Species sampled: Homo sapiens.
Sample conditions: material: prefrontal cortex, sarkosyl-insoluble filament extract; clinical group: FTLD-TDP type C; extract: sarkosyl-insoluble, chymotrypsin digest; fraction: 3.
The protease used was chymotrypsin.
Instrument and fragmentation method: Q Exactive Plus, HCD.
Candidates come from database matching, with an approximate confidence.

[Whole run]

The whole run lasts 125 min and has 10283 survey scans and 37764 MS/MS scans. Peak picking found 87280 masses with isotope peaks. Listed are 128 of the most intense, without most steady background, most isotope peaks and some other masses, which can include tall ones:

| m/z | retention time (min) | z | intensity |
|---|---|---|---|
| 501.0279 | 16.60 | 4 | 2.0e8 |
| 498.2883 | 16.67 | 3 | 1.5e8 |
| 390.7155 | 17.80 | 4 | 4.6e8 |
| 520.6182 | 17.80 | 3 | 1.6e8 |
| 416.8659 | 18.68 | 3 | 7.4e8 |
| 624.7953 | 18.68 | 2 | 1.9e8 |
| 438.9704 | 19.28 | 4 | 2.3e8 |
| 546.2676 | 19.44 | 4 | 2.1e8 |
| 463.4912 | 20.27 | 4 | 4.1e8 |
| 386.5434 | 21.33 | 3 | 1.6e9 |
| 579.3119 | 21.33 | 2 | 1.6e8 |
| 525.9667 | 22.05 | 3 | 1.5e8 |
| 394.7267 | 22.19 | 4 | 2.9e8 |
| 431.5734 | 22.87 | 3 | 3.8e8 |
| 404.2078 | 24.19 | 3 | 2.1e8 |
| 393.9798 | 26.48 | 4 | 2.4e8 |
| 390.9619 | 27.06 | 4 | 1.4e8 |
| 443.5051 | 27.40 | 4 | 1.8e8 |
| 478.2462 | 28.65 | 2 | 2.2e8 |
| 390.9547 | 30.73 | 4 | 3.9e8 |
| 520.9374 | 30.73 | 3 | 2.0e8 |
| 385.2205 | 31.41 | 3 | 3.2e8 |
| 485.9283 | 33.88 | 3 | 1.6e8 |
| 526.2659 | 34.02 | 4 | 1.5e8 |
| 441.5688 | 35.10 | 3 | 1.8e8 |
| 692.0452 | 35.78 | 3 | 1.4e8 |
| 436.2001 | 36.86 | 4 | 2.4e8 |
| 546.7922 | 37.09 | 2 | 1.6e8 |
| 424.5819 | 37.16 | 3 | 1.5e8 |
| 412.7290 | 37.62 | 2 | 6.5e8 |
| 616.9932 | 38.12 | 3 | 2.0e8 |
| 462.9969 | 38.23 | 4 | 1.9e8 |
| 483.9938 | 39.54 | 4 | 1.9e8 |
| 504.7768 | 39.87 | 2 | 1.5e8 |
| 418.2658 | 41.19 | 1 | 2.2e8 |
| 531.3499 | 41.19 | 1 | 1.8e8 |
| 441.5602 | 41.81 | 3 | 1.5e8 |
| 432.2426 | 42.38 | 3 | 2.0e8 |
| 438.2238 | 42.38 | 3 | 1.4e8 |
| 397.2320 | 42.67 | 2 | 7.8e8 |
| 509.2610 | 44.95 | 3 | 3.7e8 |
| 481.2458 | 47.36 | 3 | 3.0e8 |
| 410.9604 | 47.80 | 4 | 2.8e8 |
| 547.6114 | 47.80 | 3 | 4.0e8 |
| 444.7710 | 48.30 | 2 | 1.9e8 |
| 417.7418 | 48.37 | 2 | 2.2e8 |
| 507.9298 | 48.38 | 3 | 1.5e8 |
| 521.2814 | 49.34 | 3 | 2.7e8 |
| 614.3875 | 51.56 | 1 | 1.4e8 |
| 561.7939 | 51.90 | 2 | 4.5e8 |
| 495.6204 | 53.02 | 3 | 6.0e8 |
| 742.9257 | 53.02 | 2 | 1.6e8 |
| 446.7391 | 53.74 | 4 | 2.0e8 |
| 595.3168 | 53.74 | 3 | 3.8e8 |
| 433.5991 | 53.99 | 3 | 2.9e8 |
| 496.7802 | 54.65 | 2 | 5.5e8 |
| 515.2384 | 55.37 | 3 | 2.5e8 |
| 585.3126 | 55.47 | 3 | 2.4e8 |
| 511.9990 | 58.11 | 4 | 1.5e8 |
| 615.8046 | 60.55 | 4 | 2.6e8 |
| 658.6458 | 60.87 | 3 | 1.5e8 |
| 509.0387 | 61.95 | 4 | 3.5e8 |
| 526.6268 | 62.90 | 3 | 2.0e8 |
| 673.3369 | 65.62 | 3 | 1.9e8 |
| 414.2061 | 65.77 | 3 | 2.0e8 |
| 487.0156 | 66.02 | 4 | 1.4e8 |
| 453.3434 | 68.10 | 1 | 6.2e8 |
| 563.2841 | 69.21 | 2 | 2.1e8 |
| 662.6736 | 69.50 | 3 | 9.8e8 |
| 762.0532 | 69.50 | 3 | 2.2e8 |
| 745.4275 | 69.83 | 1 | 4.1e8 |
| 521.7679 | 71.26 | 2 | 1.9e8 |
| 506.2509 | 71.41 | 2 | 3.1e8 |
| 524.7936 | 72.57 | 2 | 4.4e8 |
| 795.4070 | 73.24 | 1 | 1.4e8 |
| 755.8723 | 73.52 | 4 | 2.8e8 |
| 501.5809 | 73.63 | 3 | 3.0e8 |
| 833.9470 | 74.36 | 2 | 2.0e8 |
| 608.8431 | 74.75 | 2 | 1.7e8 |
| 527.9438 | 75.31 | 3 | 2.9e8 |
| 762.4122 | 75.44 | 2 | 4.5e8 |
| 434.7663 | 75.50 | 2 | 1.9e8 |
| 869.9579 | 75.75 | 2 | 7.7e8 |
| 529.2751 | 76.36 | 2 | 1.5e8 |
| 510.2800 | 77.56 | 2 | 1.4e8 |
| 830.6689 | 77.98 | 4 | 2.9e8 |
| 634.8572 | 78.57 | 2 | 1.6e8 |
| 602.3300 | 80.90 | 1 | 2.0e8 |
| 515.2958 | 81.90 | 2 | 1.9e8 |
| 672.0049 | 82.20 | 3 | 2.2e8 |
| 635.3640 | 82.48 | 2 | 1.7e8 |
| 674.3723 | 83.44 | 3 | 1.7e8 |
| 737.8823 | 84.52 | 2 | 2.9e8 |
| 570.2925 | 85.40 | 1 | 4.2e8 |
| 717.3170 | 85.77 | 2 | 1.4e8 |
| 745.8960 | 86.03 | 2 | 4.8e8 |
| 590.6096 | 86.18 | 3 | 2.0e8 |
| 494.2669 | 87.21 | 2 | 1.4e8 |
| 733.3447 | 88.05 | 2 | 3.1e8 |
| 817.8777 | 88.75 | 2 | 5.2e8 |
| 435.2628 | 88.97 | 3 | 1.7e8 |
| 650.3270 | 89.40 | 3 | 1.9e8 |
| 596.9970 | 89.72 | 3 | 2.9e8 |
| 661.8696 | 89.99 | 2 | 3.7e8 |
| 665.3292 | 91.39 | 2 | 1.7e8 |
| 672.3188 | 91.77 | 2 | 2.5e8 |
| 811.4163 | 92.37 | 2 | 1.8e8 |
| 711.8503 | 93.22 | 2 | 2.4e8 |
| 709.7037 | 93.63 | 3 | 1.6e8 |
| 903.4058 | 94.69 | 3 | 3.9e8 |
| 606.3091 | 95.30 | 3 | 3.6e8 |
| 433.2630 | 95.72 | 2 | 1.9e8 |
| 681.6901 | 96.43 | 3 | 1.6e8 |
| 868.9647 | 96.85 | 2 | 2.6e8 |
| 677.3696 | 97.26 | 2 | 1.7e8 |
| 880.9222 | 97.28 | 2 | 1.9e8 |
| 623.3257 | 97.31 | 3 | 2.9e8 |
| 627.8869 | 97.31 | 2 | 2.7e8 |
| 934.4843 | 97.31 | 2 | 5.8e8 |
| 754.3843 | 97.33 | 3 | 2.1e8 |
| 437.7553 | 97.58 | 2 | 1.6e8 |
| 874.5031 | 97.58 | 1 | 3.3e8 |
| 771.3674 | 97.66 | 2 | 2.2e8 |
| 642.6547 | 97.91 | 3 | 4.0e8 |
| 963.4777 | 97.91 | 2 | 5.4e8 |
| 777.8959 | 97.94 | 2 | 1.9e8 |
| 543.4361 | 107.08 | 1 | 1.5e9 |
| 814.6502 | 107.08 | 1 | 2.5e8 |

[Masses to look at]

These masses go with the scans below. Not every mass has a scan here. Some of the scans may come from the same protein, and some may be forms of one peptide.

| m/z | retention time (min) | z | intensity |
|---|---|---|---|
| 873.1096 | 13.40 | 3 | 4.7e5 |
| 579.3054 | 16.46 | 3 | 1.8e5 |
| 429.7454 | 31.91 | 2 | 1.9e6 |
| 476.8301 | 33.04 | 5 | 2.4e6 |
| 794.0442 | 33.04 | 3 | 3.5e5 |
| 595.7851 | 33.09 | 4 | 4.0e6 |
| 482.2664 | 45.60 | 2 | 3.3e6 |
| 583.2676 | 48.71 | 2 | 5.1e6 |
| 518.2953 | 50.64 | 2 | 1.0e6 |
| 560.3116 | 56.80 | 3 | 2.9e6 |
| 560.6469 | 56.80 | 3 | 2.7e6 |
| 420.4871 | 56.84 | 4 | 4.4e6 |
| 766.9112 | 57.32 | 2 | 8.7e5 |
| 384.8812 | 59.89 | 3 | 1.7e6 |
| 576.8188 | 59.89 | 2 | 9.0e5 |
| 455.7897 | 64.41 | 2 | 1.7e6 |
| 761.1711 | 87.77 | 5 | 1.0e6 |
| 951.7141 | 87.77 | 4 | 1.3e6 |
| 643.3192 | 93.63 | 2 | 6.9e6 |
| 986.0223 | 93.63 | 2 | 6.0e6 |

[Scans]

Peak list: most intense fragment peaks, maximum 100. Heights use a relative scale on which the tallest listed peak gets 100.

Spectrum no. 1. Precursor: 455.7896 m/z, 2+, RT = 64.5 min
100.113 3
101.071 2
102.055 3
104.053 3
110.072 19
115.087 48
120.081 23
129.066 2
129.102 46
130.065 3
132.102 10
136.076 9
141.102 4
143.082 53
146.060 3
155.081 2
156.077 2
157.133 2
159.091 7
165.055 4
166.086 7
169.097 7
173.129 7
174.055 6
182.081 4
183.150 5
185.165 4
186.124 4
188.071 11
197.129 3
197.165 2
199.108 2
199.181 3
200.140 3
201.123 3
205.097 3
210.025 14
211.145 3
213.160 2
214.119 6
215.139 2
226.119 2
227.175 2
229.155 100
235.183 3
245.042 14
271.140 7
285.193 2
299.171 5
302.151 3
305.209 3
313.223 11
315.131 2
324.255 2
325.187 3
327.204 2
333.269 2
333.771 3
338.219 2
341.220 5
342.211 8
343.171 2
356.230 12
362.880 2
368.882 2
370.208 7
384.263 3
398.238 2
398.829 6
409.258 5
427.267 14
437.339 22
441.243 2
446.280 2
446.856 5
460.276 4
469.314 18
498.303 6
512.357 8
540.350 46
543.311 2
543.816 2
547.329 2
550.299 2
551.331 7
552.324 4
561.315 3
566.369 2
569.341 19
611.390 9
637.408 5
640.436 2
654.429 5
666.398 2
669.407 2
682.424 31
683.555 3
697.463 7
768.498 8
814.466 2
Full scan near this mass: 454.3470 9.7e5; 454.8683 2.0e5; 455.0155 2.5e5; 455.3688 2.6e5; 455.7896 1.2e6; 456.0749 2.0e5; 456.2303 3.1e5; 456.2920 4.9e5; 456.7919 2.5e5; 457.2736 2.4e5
Fragment matches: y1 +L 132.10 | y2 +P 229.16 | y6 640.44 | y7 +G 697.46 | y8 +A 768.50 | b2 +AA 143.08 | b3 +A 214.12 | b4 +G 271.14 | b5 +V 370.21 | b6 +K 498.30 | b7 +A 569.34 | b8 +L 682.42 | y2-H2O 211.15 | b7-H2O 551.33 | a2 115.09 | a3 186.12 | a5 342.21 | a8 654.43 | internal GVK 285.19 | internal AAGV 299.17 | internal KAL 313.22 | internal AGVK 356.23
ID: AAAGVKALPL
Conf.: confident

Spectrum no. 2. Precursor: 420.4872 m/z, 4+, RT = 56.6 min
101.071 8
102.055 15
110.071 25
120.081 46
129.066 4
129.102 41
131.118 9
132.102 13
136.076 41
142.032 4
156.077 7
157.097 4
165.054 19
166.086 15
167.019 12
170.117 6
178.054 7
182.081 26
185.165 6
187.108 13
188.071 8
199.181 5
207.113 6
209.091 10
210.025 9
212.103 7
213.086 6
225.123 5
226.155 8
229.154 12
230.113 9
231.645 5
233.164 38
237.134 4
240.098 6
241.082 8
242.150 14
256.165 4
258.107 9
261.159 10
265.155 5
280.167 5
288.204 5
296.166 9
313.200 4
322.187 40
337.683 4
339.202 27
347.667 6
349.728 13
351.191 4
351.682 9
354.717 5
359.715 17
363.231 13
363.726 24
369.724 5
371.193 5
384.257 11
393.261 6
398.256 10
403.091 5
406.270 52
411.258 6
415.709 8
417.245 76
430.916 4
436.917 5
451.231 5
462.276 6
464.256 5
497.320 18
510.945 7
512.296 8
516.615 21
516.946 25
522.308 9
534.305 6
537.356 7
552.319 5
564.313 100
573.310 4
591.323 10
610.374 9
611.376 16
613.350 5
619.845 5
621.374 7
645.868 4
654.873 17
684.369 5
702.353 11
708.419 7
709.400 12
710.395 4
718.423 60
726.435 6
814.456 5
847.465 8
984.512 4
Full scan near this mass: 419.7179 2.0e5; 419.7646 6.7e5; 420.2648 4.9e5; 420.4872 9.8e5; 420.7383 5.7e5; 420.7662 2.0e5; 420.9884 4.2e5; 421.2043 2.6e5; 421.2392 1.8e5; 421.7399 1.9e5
Fragment matches: y1 +Y 182.08 | y4 +RIA 522.31 | y5 +V 621.37 | y6 +P 718.42 | y6++ 359.72 | y7 +E 847.47 | y11++ 654.87 | y11+++ 436.92 | b2 +IQ 242.15 | b3 +E 371.19 | y11-H2O++ 645.87 | y12-H2O++ 710.40 | b2-NH3 225.12 | b6-H2O++ 339.20 | b7-H2O 814.46 | internal PKVHE 591.32 | imm. Q 101.07 | imm. E 102.06 | imm. H 110.07 | imm. Y 136.08
ID: IQEPKVHEPVRIAY
Conf.: confident

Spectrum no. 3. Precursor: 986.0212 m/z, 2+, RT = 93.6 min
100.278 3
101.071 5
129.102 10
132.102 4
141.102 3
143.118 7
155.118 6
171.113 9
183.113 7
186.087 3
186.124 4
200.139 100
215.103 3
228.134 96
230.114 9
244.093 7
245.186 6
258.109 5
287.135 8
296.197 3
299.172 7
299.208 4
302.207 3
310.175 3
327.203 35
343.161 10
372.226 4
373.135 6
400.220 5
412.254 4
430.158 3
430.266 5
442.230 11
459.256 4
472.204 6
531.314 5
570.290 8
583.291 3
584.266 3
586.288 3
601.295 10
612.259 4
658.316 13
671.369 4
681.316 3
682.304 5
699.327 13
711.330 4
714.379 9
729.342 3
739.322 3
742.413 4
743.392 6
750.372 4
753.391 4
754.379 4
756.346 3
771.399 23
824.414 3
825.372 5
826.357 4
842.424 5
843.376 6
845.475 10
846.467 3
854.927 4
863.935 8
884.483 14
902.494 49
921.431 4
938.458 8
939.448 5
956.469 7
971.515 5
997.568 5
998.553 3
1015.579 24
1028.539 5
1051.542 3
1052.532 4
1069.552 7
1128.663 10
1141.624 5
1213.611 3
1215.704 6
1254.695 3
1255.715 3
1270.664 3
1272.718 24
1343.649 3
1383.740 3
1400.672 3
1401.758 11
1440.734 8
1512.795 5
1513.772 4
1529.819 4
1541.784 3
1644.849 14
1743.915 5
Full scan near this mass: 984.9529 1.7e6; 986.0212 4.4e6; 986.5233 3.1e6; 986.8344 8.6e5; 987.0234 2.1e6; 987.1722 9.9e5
Fragment matches: y1 +L 132.10 | y2 +L 245.19 | y3 +G 302.21 | y4 +Q 430.27 | y5 +T 531.31 | y8 +KGE 845.48 | y9 +G 902.49 | y10 +L 1015.58 | y11 +L 1128.66 | y12 +S 1215.70 | y13 +G 1272.72 | y14 +E 1401.76 | y15 +Q 1529.82 | y16 +D 1644.85 | y17 +V 1743.92 | b2 +NI 228.13 | b3 +V 327.20 | b4 +D 442.23 | b5 +Q 570.29 | b6 +E 699.33 | b7 +G 756.35 | b8 +S 843.38 | b9 +L 956.47 | b10 +L 1069.55 | b14 1440.73 | b15 +T 1541.78 | b15++ 771.40 | b17++ +QG 863.94 | y4-H2O 412.25 | y9-H2O 884.48 | y10-H2O 997.57 | y10-NH3 998.55 | y13-H2O 1254.70 | y14-H2O 1383.74 | y15-NH3 1512.80 | b3-NH3 310.18 | b6-H2O 681.32 | b6-NH3 682.30 | b7-NH3 739.32 | b8-H2O 825.37 | b8-NH3 826.36 | b9-H2O 938.46 | b9-NH3 939.45 | b10-H2O 1051.54 | b10-NH3 1052.53 | b17-H2O++ 854.93 | a2 200.14 | a3 299.21 | internal LG-CO 143.12 | internal LG 171.11 | internal QG 186.09 | internal GK 186.12 | internal VD 215.10 | internal TQ 230.11 | internal DQ 244.09 | internal QE 258.11 | internal TQG 287.14 | internal QGL 299.17 | internal VDQ 343.16 | internal DQE 373.14 | internal TQGL 400.22 | internal DQEG 430.16 | internal VDQE 472.20 | imm. Q 101.07
ID: NIVDQEGSLLGKGETQGLL
Conf.: confident

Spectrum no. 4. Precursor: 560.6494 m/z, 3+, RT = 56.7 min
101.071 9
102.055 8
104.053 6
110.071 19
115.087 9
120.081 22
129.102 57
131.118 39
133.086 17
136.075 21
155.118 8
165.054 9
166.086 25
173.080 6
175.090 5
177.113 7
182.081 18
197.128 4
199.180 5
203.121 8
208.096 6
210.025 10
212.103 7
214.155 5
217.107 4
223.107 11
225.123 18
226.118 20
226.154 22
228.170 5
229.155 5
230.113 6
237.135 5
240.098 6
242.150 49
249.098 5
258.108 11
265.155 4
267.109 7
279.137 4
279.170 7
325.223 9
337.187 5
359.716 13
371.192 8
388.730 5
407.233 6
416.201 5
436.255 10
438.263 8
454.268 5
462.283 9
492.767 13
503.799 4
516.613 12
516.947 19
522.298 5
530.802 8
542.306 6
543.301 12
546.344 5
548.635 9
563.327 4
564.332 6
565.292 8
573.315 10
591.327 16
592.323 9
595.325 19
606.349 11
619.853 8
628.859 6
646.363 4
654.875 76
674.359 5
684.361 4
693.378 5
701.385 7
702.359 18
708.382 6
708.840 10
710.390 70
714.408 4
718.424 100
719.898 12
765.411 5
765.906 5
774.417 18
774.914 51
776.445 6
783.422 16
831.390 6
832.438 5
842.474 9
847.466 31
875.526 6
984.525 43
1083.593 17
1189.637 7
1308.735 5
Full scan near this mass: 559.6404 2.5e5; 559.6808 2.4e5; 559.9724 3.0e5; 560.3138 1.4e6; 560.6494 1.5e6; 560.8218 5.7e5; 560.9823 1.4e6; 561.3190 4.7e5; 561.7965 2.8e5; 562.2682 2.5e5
Fragment matches: y1 +Y 182.08 | y4 +RIA 522.30 | y6 +PV 718.42 | y6++ 359.72 | y7 +E 847.47 | y8 +H 984.53 | y8++ 492.77 | y9 +V 1083.59 | y9++ 542.31 | y10++ +K 606.35 | y11 +P 1308.74 | y11++ 654.88 | y13++ +QE 783.42 | b2 +IQ 242.15 | b3 +E 371.19 | y11-NH3++ 646.36 | y12-H2O++ 710.39 | y13-H2O++ 774.42 | y13-NH3++ 774.91 | b2-NH3 225.12 | a2 214.16 | internal PV 197.13 | internal PK 226.15 | internal KV 228.17 | internal QE-CO 230.11 | internal VH 237.14 | internal QE-H2O 240.10 | internal HE-H2O 249.10 | internal QE 258.11 | internal HE 267.11 | internal PKV 325.22 | internal EPKV 454.27 | internal PKVH 462.28 | internal PKVHE 591.33 | imm. Q 101.07 | imm. E 102.06 | imm. H 110.07 | imm. Y 136.08
ID: IQEPKVHEPVRIAY at M+1
Conf.: confident

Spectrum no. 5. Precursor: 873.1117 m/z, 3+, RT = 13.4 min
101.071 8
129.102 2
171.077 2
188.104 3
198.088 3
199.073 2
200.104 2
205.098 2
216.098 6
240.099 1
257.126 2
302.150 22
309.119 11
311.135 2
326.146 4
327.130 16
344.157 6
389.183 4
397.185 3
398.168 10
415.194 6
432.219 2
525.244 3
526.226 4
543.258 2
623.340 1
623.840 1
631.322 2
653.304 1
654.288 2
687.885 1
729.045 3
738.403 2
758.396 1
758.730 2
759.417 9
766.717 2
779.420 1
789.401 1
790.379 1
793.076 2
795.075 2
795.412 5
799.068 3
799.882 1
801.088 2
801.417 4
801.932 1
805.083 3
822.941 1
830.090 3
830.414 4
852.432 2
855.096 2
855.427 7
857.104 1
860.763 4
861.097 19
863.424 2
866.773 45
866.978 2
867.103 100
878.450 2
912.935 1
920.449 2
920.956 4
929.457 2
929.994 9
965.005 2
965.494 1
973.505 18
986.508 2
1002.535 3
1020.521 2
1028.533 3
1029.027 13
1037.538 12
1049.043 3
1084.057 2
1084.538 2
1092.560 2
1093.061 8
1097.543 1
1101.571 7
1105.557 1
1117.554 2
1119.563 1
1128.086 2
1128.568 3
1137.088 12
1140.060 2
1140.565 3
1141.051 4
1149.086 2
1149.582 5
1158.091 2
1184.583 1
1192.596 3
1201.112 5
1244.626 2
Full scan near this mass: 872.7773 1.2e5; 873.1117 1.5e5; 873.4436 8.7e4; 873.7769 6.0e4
Fragment matches: none
ID: unassigned

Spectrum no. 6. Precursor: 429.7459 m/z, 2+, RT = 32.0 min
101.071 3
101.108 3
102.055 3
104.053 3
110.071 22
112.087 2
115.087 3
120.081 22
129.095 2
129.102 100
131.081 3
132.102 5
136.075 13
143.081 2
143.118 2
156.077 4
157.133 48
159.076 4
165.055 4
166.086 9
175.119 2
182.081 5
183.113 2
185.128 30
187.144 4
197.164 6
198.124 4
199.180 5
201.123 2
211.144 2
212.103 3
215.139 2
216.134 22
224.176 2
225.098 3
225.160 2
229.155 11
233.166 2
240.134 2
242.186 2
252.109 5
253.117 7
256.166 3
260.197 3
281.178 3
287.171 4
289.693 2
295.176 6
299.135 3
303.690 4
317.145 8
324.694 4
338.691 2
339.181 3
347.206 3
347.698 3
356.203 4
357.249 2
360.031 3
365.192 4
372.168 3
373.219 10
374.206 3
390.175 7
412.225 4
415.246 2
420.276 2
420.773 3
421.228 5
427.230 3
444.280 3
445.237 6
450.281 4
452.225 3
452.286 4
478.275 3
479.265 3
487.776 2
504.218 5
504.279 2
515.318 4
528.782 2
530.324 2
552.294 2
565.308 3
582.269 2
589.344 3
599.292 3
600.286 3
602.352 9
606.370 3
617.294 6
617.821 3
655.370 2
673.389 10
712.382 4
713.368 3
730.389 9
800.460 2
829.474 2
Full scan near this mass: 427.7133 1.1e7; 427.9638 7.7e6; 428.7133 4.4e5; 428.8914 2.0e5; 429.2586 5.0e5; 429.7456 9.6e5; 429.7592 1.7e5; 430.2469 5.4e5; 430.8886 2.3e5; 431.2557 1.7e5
Fragment matches: y1 +F 166.09 | y2 +S 253.12 | y3 +H 390.18 | y4 +N 504.22 | y5 +I 617.29 | y6 +L 730.39 | b2 +KL 242.19 | b5 +INH 606.37 | b5++ 303.69 | b6++ +S 347.21 | y3-H2O 372.17 | y5-H2O 599.29 | y6-H2O 712.38 | y6-NH3 713.37 | b2-H2O 224.18 | b2-NH3 225.16 | b4-NH3 452.29 | b5-NH3 589.34 | b5-NH3++ 295.18 | b6-NH3++ 338.69 | a1 101.11 | p-NH3++ 421.23 | internal INH 365.19 | internal INHS 452.23 | internal LINH 478.28 | imm. H 110.07 | imm. F 120.08
ID: KLINHSF
Conf.: confident

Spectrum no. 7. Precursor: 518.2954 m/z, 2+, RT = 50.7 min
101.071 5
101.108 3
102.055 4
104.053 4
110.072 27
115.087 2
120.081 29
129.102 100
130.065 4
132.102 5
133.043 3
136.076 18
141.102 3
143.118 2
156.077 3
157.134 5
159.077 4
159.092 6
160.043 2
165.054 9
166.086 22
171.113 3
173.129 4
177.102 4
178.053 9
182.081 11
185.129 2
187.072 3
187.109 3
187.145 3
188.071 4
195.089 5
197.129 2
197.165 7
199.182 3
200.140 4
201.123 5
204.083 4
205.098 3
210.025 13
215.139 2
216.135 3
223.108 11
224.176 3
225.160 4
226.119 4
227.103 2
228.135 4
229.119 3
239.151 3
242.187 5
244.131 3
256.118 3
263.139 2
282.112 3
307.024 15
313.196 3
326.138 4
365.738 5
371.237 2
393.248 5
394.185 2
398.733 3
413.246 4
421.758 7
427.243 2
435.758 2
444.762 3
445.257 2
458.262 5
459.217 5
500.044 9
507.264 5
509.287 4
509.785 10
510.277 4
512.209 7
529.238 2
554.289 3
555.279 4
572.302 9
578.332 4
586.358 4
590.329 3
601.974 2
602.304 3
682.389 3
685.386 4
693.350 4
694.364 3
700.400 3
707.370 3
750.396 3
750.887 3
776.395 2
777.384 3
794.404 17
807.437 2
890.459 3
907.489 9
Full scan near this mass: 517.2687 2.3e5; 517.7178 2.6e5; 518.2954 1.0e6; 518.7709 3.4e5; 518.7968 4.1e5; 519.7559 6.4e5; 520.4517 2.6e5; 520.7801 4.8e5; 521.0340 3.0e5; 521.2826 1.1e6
Fragment matches: y1 +F 166.09 | y2 +G 223.11 | y5 +KNL 578.33 | y6 +D 693.35 | y7 +T 794.40 | y8 +L 907.49 | b2 +KL 242.19 | b4 +TD 458.26 | b5 +K 586.36 | b6 +N 700.40 | b8++ +LG 435.76 | y2-H2O 205.10 | y7-H2O 776.40 | y7-NH3 777.38 | y8-NH3 890.46 | b2-H2O 224.18 | b2-NH3 225.16 | b6-H2O 682.39 | b7-NH3++ 398.73 | b8-NH3++ 427.24 | a1 101.11 | p-H2O++ 509.29 | p-NH3++ 509.79 | internal TDKN 459.22 | imm. F 120.08
ID: KLTDKNLGF
Conf.: confident

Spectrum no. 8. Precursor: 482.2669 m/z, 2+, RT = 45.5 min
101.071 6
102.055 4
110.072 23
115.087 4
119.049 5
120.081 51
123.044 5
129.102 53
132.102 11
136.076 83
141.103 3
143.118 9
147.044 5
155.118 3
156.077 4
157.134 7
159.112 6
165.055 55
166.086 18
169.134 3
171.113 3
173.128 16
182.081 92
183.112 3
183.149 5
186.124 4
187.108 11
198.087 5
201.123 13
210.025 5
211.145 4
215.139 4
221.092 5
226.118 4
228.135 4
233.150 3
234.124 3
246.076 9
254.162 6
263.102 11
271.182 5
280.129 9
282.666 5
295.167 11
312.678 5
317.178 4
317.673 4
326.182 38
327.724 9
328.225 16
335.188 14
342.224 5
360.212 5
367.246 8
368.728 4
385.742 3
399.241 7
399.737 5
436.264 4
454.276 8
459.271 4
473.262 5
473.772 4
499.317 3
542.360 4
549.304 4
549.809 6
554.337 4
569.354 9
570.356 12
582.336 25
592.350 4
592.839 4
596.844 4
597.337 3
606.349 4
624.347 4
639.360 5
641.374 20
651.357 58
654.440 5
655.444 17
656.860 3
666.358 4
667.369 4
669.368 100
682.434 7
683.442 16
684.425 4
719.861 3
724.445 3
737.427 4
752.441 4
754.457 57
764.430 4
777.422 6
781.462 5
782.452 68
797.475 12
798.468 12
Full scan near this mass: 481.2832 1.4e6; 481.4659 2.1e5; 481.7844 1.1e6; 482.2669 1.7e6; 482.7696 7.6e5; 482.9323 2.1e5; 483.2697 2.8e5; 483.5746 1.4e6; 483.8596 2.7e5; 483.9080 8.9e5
Fragment matches: y1 +Y 182.08 | y2 +L 295.17 | b2 +RP 254.16 | b3 +L 367.25 | b4 +S 454.28 | b5 +Q 582.34 | b6 +S 669.37 | b6++ 335.19 | b7 +L 782.45 | b4-H2O 436.26 | b5-H2O++ 282.67 | b6-H2O 651.36 | b6-H2O++ 326.18 | a5 554.34 | a6 641.37 | a7 754.46 | p-H2O++ 473.26 | internal LS-CO 173.13 | internal LS-H2O 183.11 | internal PL-CO 183.15 | internal LS 201.12 | internal PL 211.15 | imm. Q 101.07 | imm. Y 136.08
ID: RPLSQSLY
Conf.: probable

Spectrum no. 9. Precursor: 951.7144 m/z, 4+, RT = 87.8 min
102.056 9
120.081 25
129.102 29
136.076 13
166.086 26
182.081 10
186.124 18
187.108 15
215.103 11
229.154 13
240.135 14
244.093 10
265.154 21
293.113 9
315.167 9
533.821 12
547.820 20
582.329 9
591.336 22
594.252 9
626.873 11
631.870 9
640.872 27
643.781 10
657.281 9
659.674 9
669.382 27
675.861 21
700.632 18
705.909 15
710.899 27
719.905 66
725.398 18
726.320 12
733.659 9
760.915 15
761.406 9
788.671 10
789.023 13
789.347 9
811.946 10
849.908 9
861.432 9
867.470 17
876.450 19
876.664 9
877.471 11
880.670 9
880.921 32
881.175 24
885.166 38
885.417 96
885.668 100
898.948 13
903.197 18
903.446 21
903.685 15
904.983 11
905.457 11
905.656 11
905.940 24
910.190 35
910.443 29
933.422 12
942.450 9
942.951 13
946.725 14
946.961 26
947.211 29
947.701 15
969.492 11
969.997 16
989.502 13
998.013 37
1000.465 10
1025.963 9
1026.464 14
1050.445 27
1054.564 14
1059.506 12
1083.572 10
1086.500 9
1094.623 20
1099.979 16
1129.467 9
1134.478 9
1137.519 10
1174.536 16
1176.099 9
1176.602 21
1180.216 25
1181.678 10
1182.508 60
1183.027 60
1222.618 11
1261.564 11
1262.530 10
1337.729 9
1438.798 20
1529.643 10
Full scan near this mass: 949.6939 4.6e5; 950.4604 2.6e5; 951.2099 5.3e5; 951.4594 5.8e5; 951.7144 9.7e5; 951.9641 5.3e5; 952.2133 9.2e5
Fragment matches: y1 +F 166.09 | y2 +V 265.15 | y8 1000.47 | y9 +H 1137.52 | y12++ +GQE 726.32 | y19++ 1025.96 | y22++ +PSE 1182.51 | y22+++ 788.67 | y24++ +GT 1261.56 | b4 315.17 | b11 1094.62 | b11++ 547.82 | b12 +S 1181.68 | b12++ 591.34 | b13++ +V 640.87 | b14++ +G 669.38 | b15 +T 1438.80 | b15++ 719.91 | b17++ +PS 811.95 | b19++ +EG 904.98 | b20++ +E 969.49 | b21++ +G 998.01 | b22++ +L 1054.56 | b25++ +GAD 1176.10 | b3-H2O 240.14 | b12-H2O++ 582.33 | b13-H2O++ 631.87 | b15-H2O++ 710.90 | b18-H2O++ 867.47 | b21-NH3++ 989.50 | p-H2O++++ 946.73 | p-NH3++++ 946.96 | internal GEG 244.09 | imm. E 102.06 | imm. F 120.08 | p-NH3++++ iso1 947.21 | b20++ iso1 970.00 | y19++ iso1 1026.46 | b25++ iso1 1176.60
ID: GSLGKGIREPVSVGTPSEGEGLGADGQEHKEDTFDVF at M+2
Conf.: probable

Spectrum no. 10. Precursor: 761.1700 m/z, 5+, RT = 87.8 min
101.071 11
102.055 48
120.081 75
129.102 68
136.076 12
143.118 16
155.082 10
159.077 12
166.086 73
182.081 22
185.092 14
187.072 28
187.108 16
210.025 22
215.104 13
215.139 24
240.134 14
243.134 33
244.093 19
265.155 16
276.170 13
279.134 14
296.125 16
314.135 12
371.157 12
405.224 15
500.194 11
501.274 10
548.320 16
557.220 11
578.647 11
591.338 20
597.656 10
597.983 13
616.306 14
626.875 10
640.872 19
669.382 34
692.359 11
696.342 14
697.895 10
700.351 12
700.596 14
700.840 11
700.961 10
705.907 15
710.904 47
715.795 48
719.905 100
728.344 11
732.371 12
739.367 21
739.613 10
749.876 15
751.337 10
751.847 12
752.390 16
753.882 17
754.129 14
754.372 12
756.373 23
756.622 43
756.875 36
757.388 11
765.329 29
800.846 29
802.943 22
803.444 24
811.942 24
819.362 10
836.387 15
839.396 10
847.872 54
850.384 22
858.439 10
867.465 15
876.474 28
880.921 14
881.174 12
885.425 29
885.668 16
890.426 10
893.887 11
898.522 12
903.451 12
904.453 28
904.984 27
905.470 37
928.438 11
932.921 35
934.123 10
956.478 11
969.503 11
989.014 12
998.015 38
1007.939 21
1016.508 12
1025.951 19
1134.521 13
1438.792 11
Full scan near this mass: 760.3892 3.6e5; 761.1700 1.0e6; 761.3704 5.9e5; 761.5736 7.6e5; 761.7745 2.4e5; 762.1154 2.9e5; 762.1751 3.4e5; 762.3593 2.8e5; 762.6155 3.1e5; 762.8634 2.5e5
Fragment matches: y1 +F 166.09 | y2 +V 265.16 | y14++ 819.36 | y15++ +G 847.87 | y17++ +GL 932.92 | y19++ +GE 1025.95 | b9 898.52 | b12++ +PVS 591.34 | b13++ +V 640.87 | b14++ +G 669.38 | b15 +T 1438.79 | b15++ 719.91 | b17++ +PS 811.94 | b18++ +E 876.47 | b19++ +G 904.98 | b20++ +E 969.50 | b21++ +G 998.02 | b3-H2O 240.13 | b15-H2O++ 710.90 | b17-H2O++ 802.94 | b17-NH3++ 803.44 | b18-H2O++ 867.47 | b21-H2O++ 989.01 | internal GEG 244.09 | internal PSE-H2O 296.13 | internal PSE 314.14 | internal PSEG 371.16 | internal PSEGEG 557.22 | imm. Q 101.07 | imm. E 102.06 | imm. F 120.08
ID: GSLGKGIREPVSVGTPSEGEGLGADGQEHKEDTFDVF
Conf.: probable

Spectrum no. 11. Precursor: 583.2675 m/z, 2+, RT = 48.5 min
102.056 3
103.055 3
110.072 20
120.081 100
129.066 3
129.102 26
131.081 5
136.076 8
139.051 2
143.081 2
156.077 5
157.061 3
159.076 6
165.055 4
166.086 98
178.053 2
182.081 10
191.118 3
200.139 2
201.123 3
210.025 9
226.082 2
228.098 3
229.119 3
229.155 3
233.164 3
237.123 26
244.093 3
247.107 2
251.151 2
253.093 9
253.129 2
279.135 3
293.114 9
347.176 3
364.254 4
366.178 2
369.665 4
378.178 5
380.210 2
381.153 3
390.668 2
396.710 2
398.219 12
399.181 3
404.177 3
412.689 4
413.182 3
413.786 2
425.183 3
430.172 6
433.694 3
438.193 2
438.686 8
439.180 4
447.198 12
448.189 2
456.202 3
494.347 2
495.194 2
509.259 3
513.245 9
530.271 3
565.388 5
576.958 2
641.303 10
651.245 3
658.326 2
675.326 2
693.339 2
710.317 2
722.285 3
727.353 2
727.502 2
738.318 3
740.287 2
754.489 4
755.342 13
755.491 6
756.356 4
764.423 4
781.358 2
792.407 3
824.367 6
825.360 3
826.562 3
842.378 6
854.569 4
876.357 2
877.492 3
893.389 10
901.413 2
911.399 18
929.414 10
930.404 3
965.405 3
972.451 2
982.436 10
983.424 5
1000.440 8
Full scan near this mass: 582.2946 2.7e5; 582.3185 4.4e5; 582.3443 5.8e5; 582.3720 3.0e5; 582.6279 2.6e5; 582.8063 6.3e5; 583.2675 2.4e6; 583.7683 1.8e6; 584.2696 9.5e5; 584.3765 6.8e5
Fragment matches: y1 +F 166.09 | y2 +A 237.12 | b3 +FLH 398.22 | b4 +D 513.25 | b5 +Q 641.30 | b6 +N 755.34 | b6++ 378.18 | b7 +S 842.38 | b8 +S 929.41 | b9 +A 1000.44 | b3-H2O 380.21 | b6-NH3 738.32 | b6-NH3++ 369.67 | b7-H2O 824.37 | b7-H2O++ 412.69 | b7-NH3++ 413.18 | b8-H2O 911.40 | b8-H2O++ 456.20 | b9-H2O 982.44 | b9-NH3 983.42 | a2 233.16 | a6 727.35 | a8 901.41 | a9 972.45 | internal SA-CO 131.08 | internal SA 159.08 | internal DQ 244.09 | internal LH 251.15 | internal HD 253.09 | internal LHD 366.18 | internal HDQ 381.15 | internal HDQN 495.19 | imm. H 110.07 | imm. F 120.08
ID: FLHDQNSSAF
Conf.: confident

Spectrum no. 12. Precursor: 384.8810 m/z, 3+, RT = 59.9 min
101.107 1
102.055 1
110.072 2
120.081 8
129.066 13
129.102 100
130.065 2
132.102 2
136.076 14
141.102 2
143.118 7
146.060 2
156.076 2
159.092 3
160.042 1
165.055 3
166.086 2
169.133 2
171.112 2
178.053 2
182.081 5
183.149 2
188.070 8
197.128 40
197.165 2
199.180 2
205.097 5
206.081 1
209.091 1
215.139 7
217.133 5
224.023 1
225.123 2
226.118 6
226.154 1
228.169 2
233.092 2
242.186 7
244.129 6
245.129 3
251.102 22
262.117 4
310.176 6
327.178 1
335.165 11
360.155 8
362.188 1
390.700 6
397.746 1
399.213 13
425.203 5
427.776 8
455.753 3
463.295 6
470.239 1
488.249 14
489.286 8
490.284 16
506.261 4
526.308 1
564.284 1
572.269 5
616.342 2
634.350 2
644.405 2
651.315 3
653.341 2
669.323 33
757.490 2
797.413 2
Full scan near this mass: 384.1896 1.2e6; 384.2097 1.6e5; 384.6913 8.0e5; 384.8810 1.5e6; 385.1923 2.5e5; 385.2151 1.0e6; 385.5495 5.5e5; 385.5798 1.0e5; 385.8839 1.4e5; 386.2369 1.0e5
Fragment matches: y1 +Y 182.08 | y2 +K 310.18 | y3 +D 425.20 | y4 +F 572.27 | y5 +P 669.32 | y5++ 335.17 | y6 +K 797.41 | y6++ 399.21 | y7++ +I 455.75 | y5-H2O 651.32 | y6-NH3++ 390.70 | b2-H2O 225.12 | a1 102.06 | a2 215.14 | internal PFD 360.16 | internal KPFD 488.25 | imm. K 101.11 | imm. F 120.08 | imm. Y 136.08
ID: EIIKPFDKY
Conf.: confident

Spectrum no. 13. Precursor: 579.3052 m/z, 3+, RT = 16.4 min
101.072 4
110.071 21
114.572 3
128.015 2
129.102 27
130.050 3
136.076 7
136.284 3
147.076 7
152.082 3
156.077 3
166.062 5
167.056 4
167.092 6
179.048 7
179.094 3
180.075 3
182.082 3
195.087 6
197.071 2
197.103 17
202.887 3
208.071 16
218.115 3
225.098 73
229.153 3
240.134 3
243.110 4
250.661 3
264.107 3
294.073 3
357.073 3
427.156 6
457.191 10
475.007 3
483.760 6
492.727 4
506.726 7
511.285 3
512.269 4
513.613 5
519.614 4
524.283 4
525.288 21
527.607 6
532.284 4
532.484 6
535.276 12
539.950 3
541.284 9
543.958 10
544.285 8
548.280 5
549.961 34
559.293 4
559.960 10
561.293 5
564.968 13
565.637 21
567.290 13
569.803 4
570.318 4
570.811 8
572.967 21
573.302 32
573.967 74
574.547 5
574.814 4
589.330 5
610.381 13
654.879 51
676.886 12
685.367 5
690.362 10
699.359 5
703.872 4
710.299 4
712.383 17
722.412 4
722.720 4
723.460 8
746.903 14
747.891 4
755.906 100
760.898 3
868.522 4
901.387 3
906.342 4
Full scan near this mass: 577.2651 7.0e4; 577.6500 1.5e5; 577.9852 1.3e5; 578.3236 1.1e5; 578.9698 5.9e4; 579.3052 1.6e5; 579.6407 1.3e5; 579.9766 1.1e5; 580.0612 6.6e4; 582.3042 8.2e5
Fragment matches: y5 610.38 | y6 +I 723.46 | y11++ 654.88 | y12++ +D 712.38 | y13++ +S 755.91 | y14+++ +H 549.96 | b2 +SH 225.10 | b4 +SD 427.16 | b8++ 457.19 | b9++ +V 506.73 | y12-NH3++ 703.87 | y13-H2O++ 746.90 | a2 197.10 | p-H2O+++ 572.97 | internal GH-CO 167.09 | internal GH 195.09 | imm. Q 101.07 | imm. H 110.07 | p-H2O+++ iso1 573.30
ID: SHSDSRDQVIGHRKL at M+1
Conf.: probable

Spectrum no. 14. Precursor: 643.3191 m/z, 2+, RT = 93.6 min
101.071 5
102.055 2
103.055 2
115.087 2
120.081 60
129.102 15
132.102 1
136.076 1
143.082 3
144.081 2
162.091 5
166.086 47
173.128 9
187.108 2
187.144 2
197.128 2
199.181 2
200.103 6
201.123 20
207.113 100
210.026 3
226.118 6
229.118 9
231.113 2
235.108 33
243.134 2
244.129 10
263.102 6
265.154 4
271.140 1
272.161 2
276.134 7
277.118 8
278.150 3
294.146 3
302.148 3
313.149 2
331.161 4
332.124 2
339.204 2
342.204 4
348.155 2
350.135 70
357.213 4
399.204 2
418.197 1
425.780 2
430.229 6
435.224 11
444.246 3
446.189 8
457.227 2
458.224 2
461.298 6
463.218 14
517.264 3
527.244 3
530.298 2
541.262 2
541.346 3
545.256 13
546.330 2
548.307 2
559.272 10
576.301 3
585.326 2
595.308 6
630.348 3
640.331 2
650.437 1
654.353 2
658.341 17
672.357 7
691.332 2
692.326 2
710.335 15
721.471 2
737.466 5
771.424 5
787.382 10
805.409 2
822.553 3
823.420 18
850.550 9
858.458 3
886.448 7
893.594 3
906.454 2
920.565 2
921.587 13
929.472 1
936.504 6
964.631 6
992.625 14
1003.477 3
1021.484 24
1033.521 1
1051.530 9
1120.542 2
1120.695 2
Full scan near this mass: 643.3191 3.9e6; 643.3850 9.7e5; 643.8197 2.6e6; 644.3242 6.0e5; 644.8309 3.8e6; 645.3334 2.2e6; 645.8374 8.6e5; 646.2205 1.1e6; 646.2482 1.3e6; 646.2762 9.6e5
Fragment matches: y1 +F 166.09 | y2 +V 265.15 | y5 +KSD 595.31 | y6 +D 710.34 | y7 +I 823.42 | y8 +I 936.50 | y9 +D 1051.53 | b2 +SF 235.11 | b3 +D 350.14 | b4 +I 463.22 | b5 +I 576.30 | b6 +D 691.33 | b8 +KS 906.45 | b9 +D 1021.48 | b10 +V 1120.54 | y6-H2O 692.33 | y7-H2O 805.41 | y9-H2O 1033.52 | y9-H2O++ 517.26 | b3-H2O 332.12 | b9-H2O 1003.48 | a2 207.11 | a4 435.22 | a5 548.31 | internal DI-CO 201.12 | internal DI 229.12 | internal DK 244.13 | internal FD 263.10 | internal DKS-H2O 313.15 | internal DKS 331.16 | internal DII 342.20 | internal IDK 357.21 | internal KSDV 430.23 | internal IDKS 444.25 | internal DKSD 446.19 | internal DIID 457.23 | imm. F 120.08
ID: SFDIIDKSDVF
Conf.: confident

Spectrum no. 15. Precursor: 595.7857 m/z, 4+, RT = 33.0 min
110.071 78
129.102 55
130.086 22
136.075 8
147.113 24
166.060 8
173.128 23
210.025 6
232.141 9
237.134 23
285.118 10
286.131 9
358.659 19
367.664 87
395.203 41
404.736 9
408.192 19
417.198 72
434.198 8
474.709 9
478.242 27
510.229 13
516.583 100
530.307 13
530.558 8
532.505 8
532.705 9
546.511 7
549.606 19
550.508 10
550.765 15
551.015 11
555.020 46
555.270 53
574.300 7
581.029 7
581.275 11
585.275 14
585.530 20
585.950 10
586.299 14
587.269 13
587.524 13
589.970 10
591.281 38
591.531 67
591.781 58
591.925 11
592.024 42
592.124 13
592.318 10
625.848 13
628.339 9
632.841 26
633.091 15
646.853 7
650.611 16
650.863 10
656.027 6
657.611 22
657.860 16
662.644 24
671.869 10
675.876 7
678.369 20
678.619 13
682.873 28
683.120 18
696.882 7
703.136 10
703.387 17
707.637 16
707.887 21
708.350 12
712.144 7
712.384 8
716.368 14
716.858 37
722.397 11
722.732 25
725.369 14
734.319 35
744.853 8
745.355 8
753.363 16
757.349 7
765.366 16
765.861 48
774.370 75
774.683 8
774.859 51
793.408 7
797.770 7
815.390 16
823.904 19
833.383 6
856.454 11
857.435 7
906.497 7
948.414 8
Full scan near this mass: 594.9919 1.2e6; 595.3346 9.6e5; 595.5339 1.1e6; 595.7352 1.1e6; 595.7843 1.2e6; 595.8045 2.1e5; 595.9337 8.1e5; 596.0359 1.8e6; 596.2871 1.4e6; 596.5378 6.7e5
Fragment matches: y3 +GRY 395.20 | y4 +D 510.23 | y6 +HS 734.32 | y6++ 367.66 | y7 +V 833.38 | y7++ 417.20 | y8 +D 948.41 | y8++ 474.71 | b12++ 716.86 | b12+++ 478.24 | b13++ +D 774.37 | b13+++ 516.58 | b14++ +V 823.90 | b14+++ 549.61 | b17+++ +HSD 662.64 | y6-H2O++ 358.66 | y7-H2O++ 408.19 | b12-NH3++ 708.35 | b13-H2O++ 765.37 | b13-NH3++ 765.86 | p-H2O++++ 591.28 | p-NH3++++ 591.53 | internal VH 237.13 | imm. H 110.07 | imm. Y 136.08 | p-NH3++++ iso1 591.78
ID: RAVPRSRAEMYDDVHSDGRY
Conf.: probable

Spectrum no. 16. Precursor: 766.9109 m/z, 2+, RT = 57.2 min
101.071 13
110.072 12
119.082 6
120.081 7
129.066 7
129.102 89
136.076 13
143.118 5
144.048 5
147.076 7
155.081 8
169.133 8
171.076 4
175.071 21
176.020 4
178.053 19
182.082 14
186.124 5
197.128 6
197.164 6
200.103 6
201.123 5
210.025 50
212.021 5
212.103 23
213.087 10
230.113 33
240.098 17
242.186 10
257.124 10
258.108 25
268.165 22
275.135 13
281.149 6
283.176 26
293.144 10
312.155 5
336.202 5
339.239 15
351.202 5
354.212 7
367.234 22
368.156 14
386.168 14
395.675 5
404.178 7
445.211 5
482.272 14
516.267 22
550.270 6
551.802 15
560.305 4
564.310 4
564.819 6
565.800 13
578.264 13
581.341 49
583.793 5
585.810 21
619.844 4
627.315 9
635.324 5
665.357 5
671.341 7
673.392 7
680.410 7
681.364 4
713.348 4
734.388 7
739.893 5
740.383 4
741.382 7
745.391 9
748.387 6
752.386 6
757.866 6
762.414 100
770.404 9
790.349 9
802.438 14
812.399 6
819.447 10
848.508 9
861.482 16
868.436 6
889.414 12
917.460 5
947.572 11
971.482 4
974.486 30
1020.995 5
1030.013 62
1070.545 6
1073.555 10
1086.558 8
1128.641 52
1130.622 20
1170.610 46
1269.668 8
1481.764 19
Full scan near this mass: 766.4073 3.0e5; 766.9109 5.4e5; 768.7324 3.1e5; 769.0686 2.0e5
Fragment matches: y1 +Y 182.08 | y2 +V 281.15 | y6 665.36 | y7 +P 762.41 | y8 +V 861.48 | y11 +PGL 1128.64 | y11++ 564.82 | b2 +SS 175.07 | b4 +TQ 404.18 | b7 +PGL 671.34 | b8 +V 770.40 | y7-NH3 745.39 | b3-H2O 258.11 | b4-H2O 386.17 | b8-H2O 752.39 | a2 147.08 | internal PGL 268.17 | internal PGK 283.18 | internal PGKA 354.21 | internal PGLV 367.23 | internal PGKAQ 482.27 | internal PGKAQV 581.34 | imm. Q 101.07 | imm. Y 136.08
ID: SSTQPGLVPGKAQVY at M+1
Conf.: confident

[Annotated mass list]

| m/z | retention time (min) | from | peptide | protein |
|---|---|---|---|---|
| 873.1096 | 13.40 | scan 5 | not assigned | - |
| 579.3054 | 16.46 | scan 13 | SHSDSRDQVIGHRKL at M+1 | SUGP2 |
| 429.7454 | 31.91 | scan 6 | KLINHSF | MT-CYB |
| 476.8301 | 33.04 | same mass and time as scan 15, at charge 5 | RAVPRSRAEMYDDVHSDGRY | SUGP2 |
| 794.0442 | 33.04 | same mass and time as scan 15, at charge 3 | RAVPRSRAEMYDDVHSDGRY | SUGP2 |
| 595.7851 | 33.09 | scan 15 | RAVPRSRAEMYDDVHSDGRY | SUGP2 |
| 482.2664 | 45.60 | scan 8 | RPLSQSLY | MT-CYB |
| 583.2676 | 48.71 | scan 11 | FLHDQNSSAF | SUGP2 |
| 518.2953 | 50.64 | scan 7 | KLTDKNLGF | SUGP2 |
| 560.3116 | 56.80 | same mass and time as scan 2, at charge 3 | IQEPKVHEPVRIAY | SUGP2 |
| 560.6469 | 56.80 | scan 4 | IQEPKVHEPVRIAY at M+1 | SUGP2 |
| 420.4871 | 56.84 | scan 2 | IQEPKVHEPVRIAY | SUGP2 |
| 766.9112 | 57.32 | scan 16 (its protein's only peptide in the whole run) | SSTQPGLVPGKAQVY at M+1 | TBR1 (rests on one peptide) |
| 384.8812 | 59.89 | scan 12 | EIIKPFDKY | SUGP2 |
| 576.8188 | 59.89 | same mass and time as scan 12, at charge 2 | EIIKPFDKY | SUGP2 |
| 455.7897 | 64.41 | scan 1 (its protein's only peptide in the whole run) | AAAGVKALPL | TBR1 (rests on one peptide) |
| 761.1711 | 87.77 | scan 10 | GSLGKGIREPVSVGTPSEGEGLGADGQEHKEDTFDVF | SUGP2 |
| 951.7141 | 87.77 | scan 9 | GSLGKGIREPVSVGTPSEGEGLGADGQEHKEDTFDVF at M+2 | SUGP2 |
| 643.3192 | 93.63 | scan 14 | SFDIIDKSDVF | SUGP2 |
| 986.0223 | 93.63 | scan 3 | NIVDQEGSLLGKGETQGLL | SUGP2 |

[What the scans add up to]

- Scans 1 and 16: 2 peptides of T-box brain protein 1 (TBR1, Q16650). These scans cover residues 193-207 and 517-526 of its 682 residues.
- Scans 2, 3, 4, 7, 9, 10, 11, 12, 13, 14 and 15: 9 peptides of SURP and G-patch domain-containing protein 2 (SUGP2, Q8IX01). These scans cover residues 44-63, 114-128, 217-235, 315-325, 420-428, 818-827, 972-985, 1008-1016 and 1031-1067 of its 1082 residues.
- Scans 6 and 8: 2 peptides of Cytochrome b (MT-CYB, P00156). These scans cover residues 12-18 and 318-325 of its 380 residues.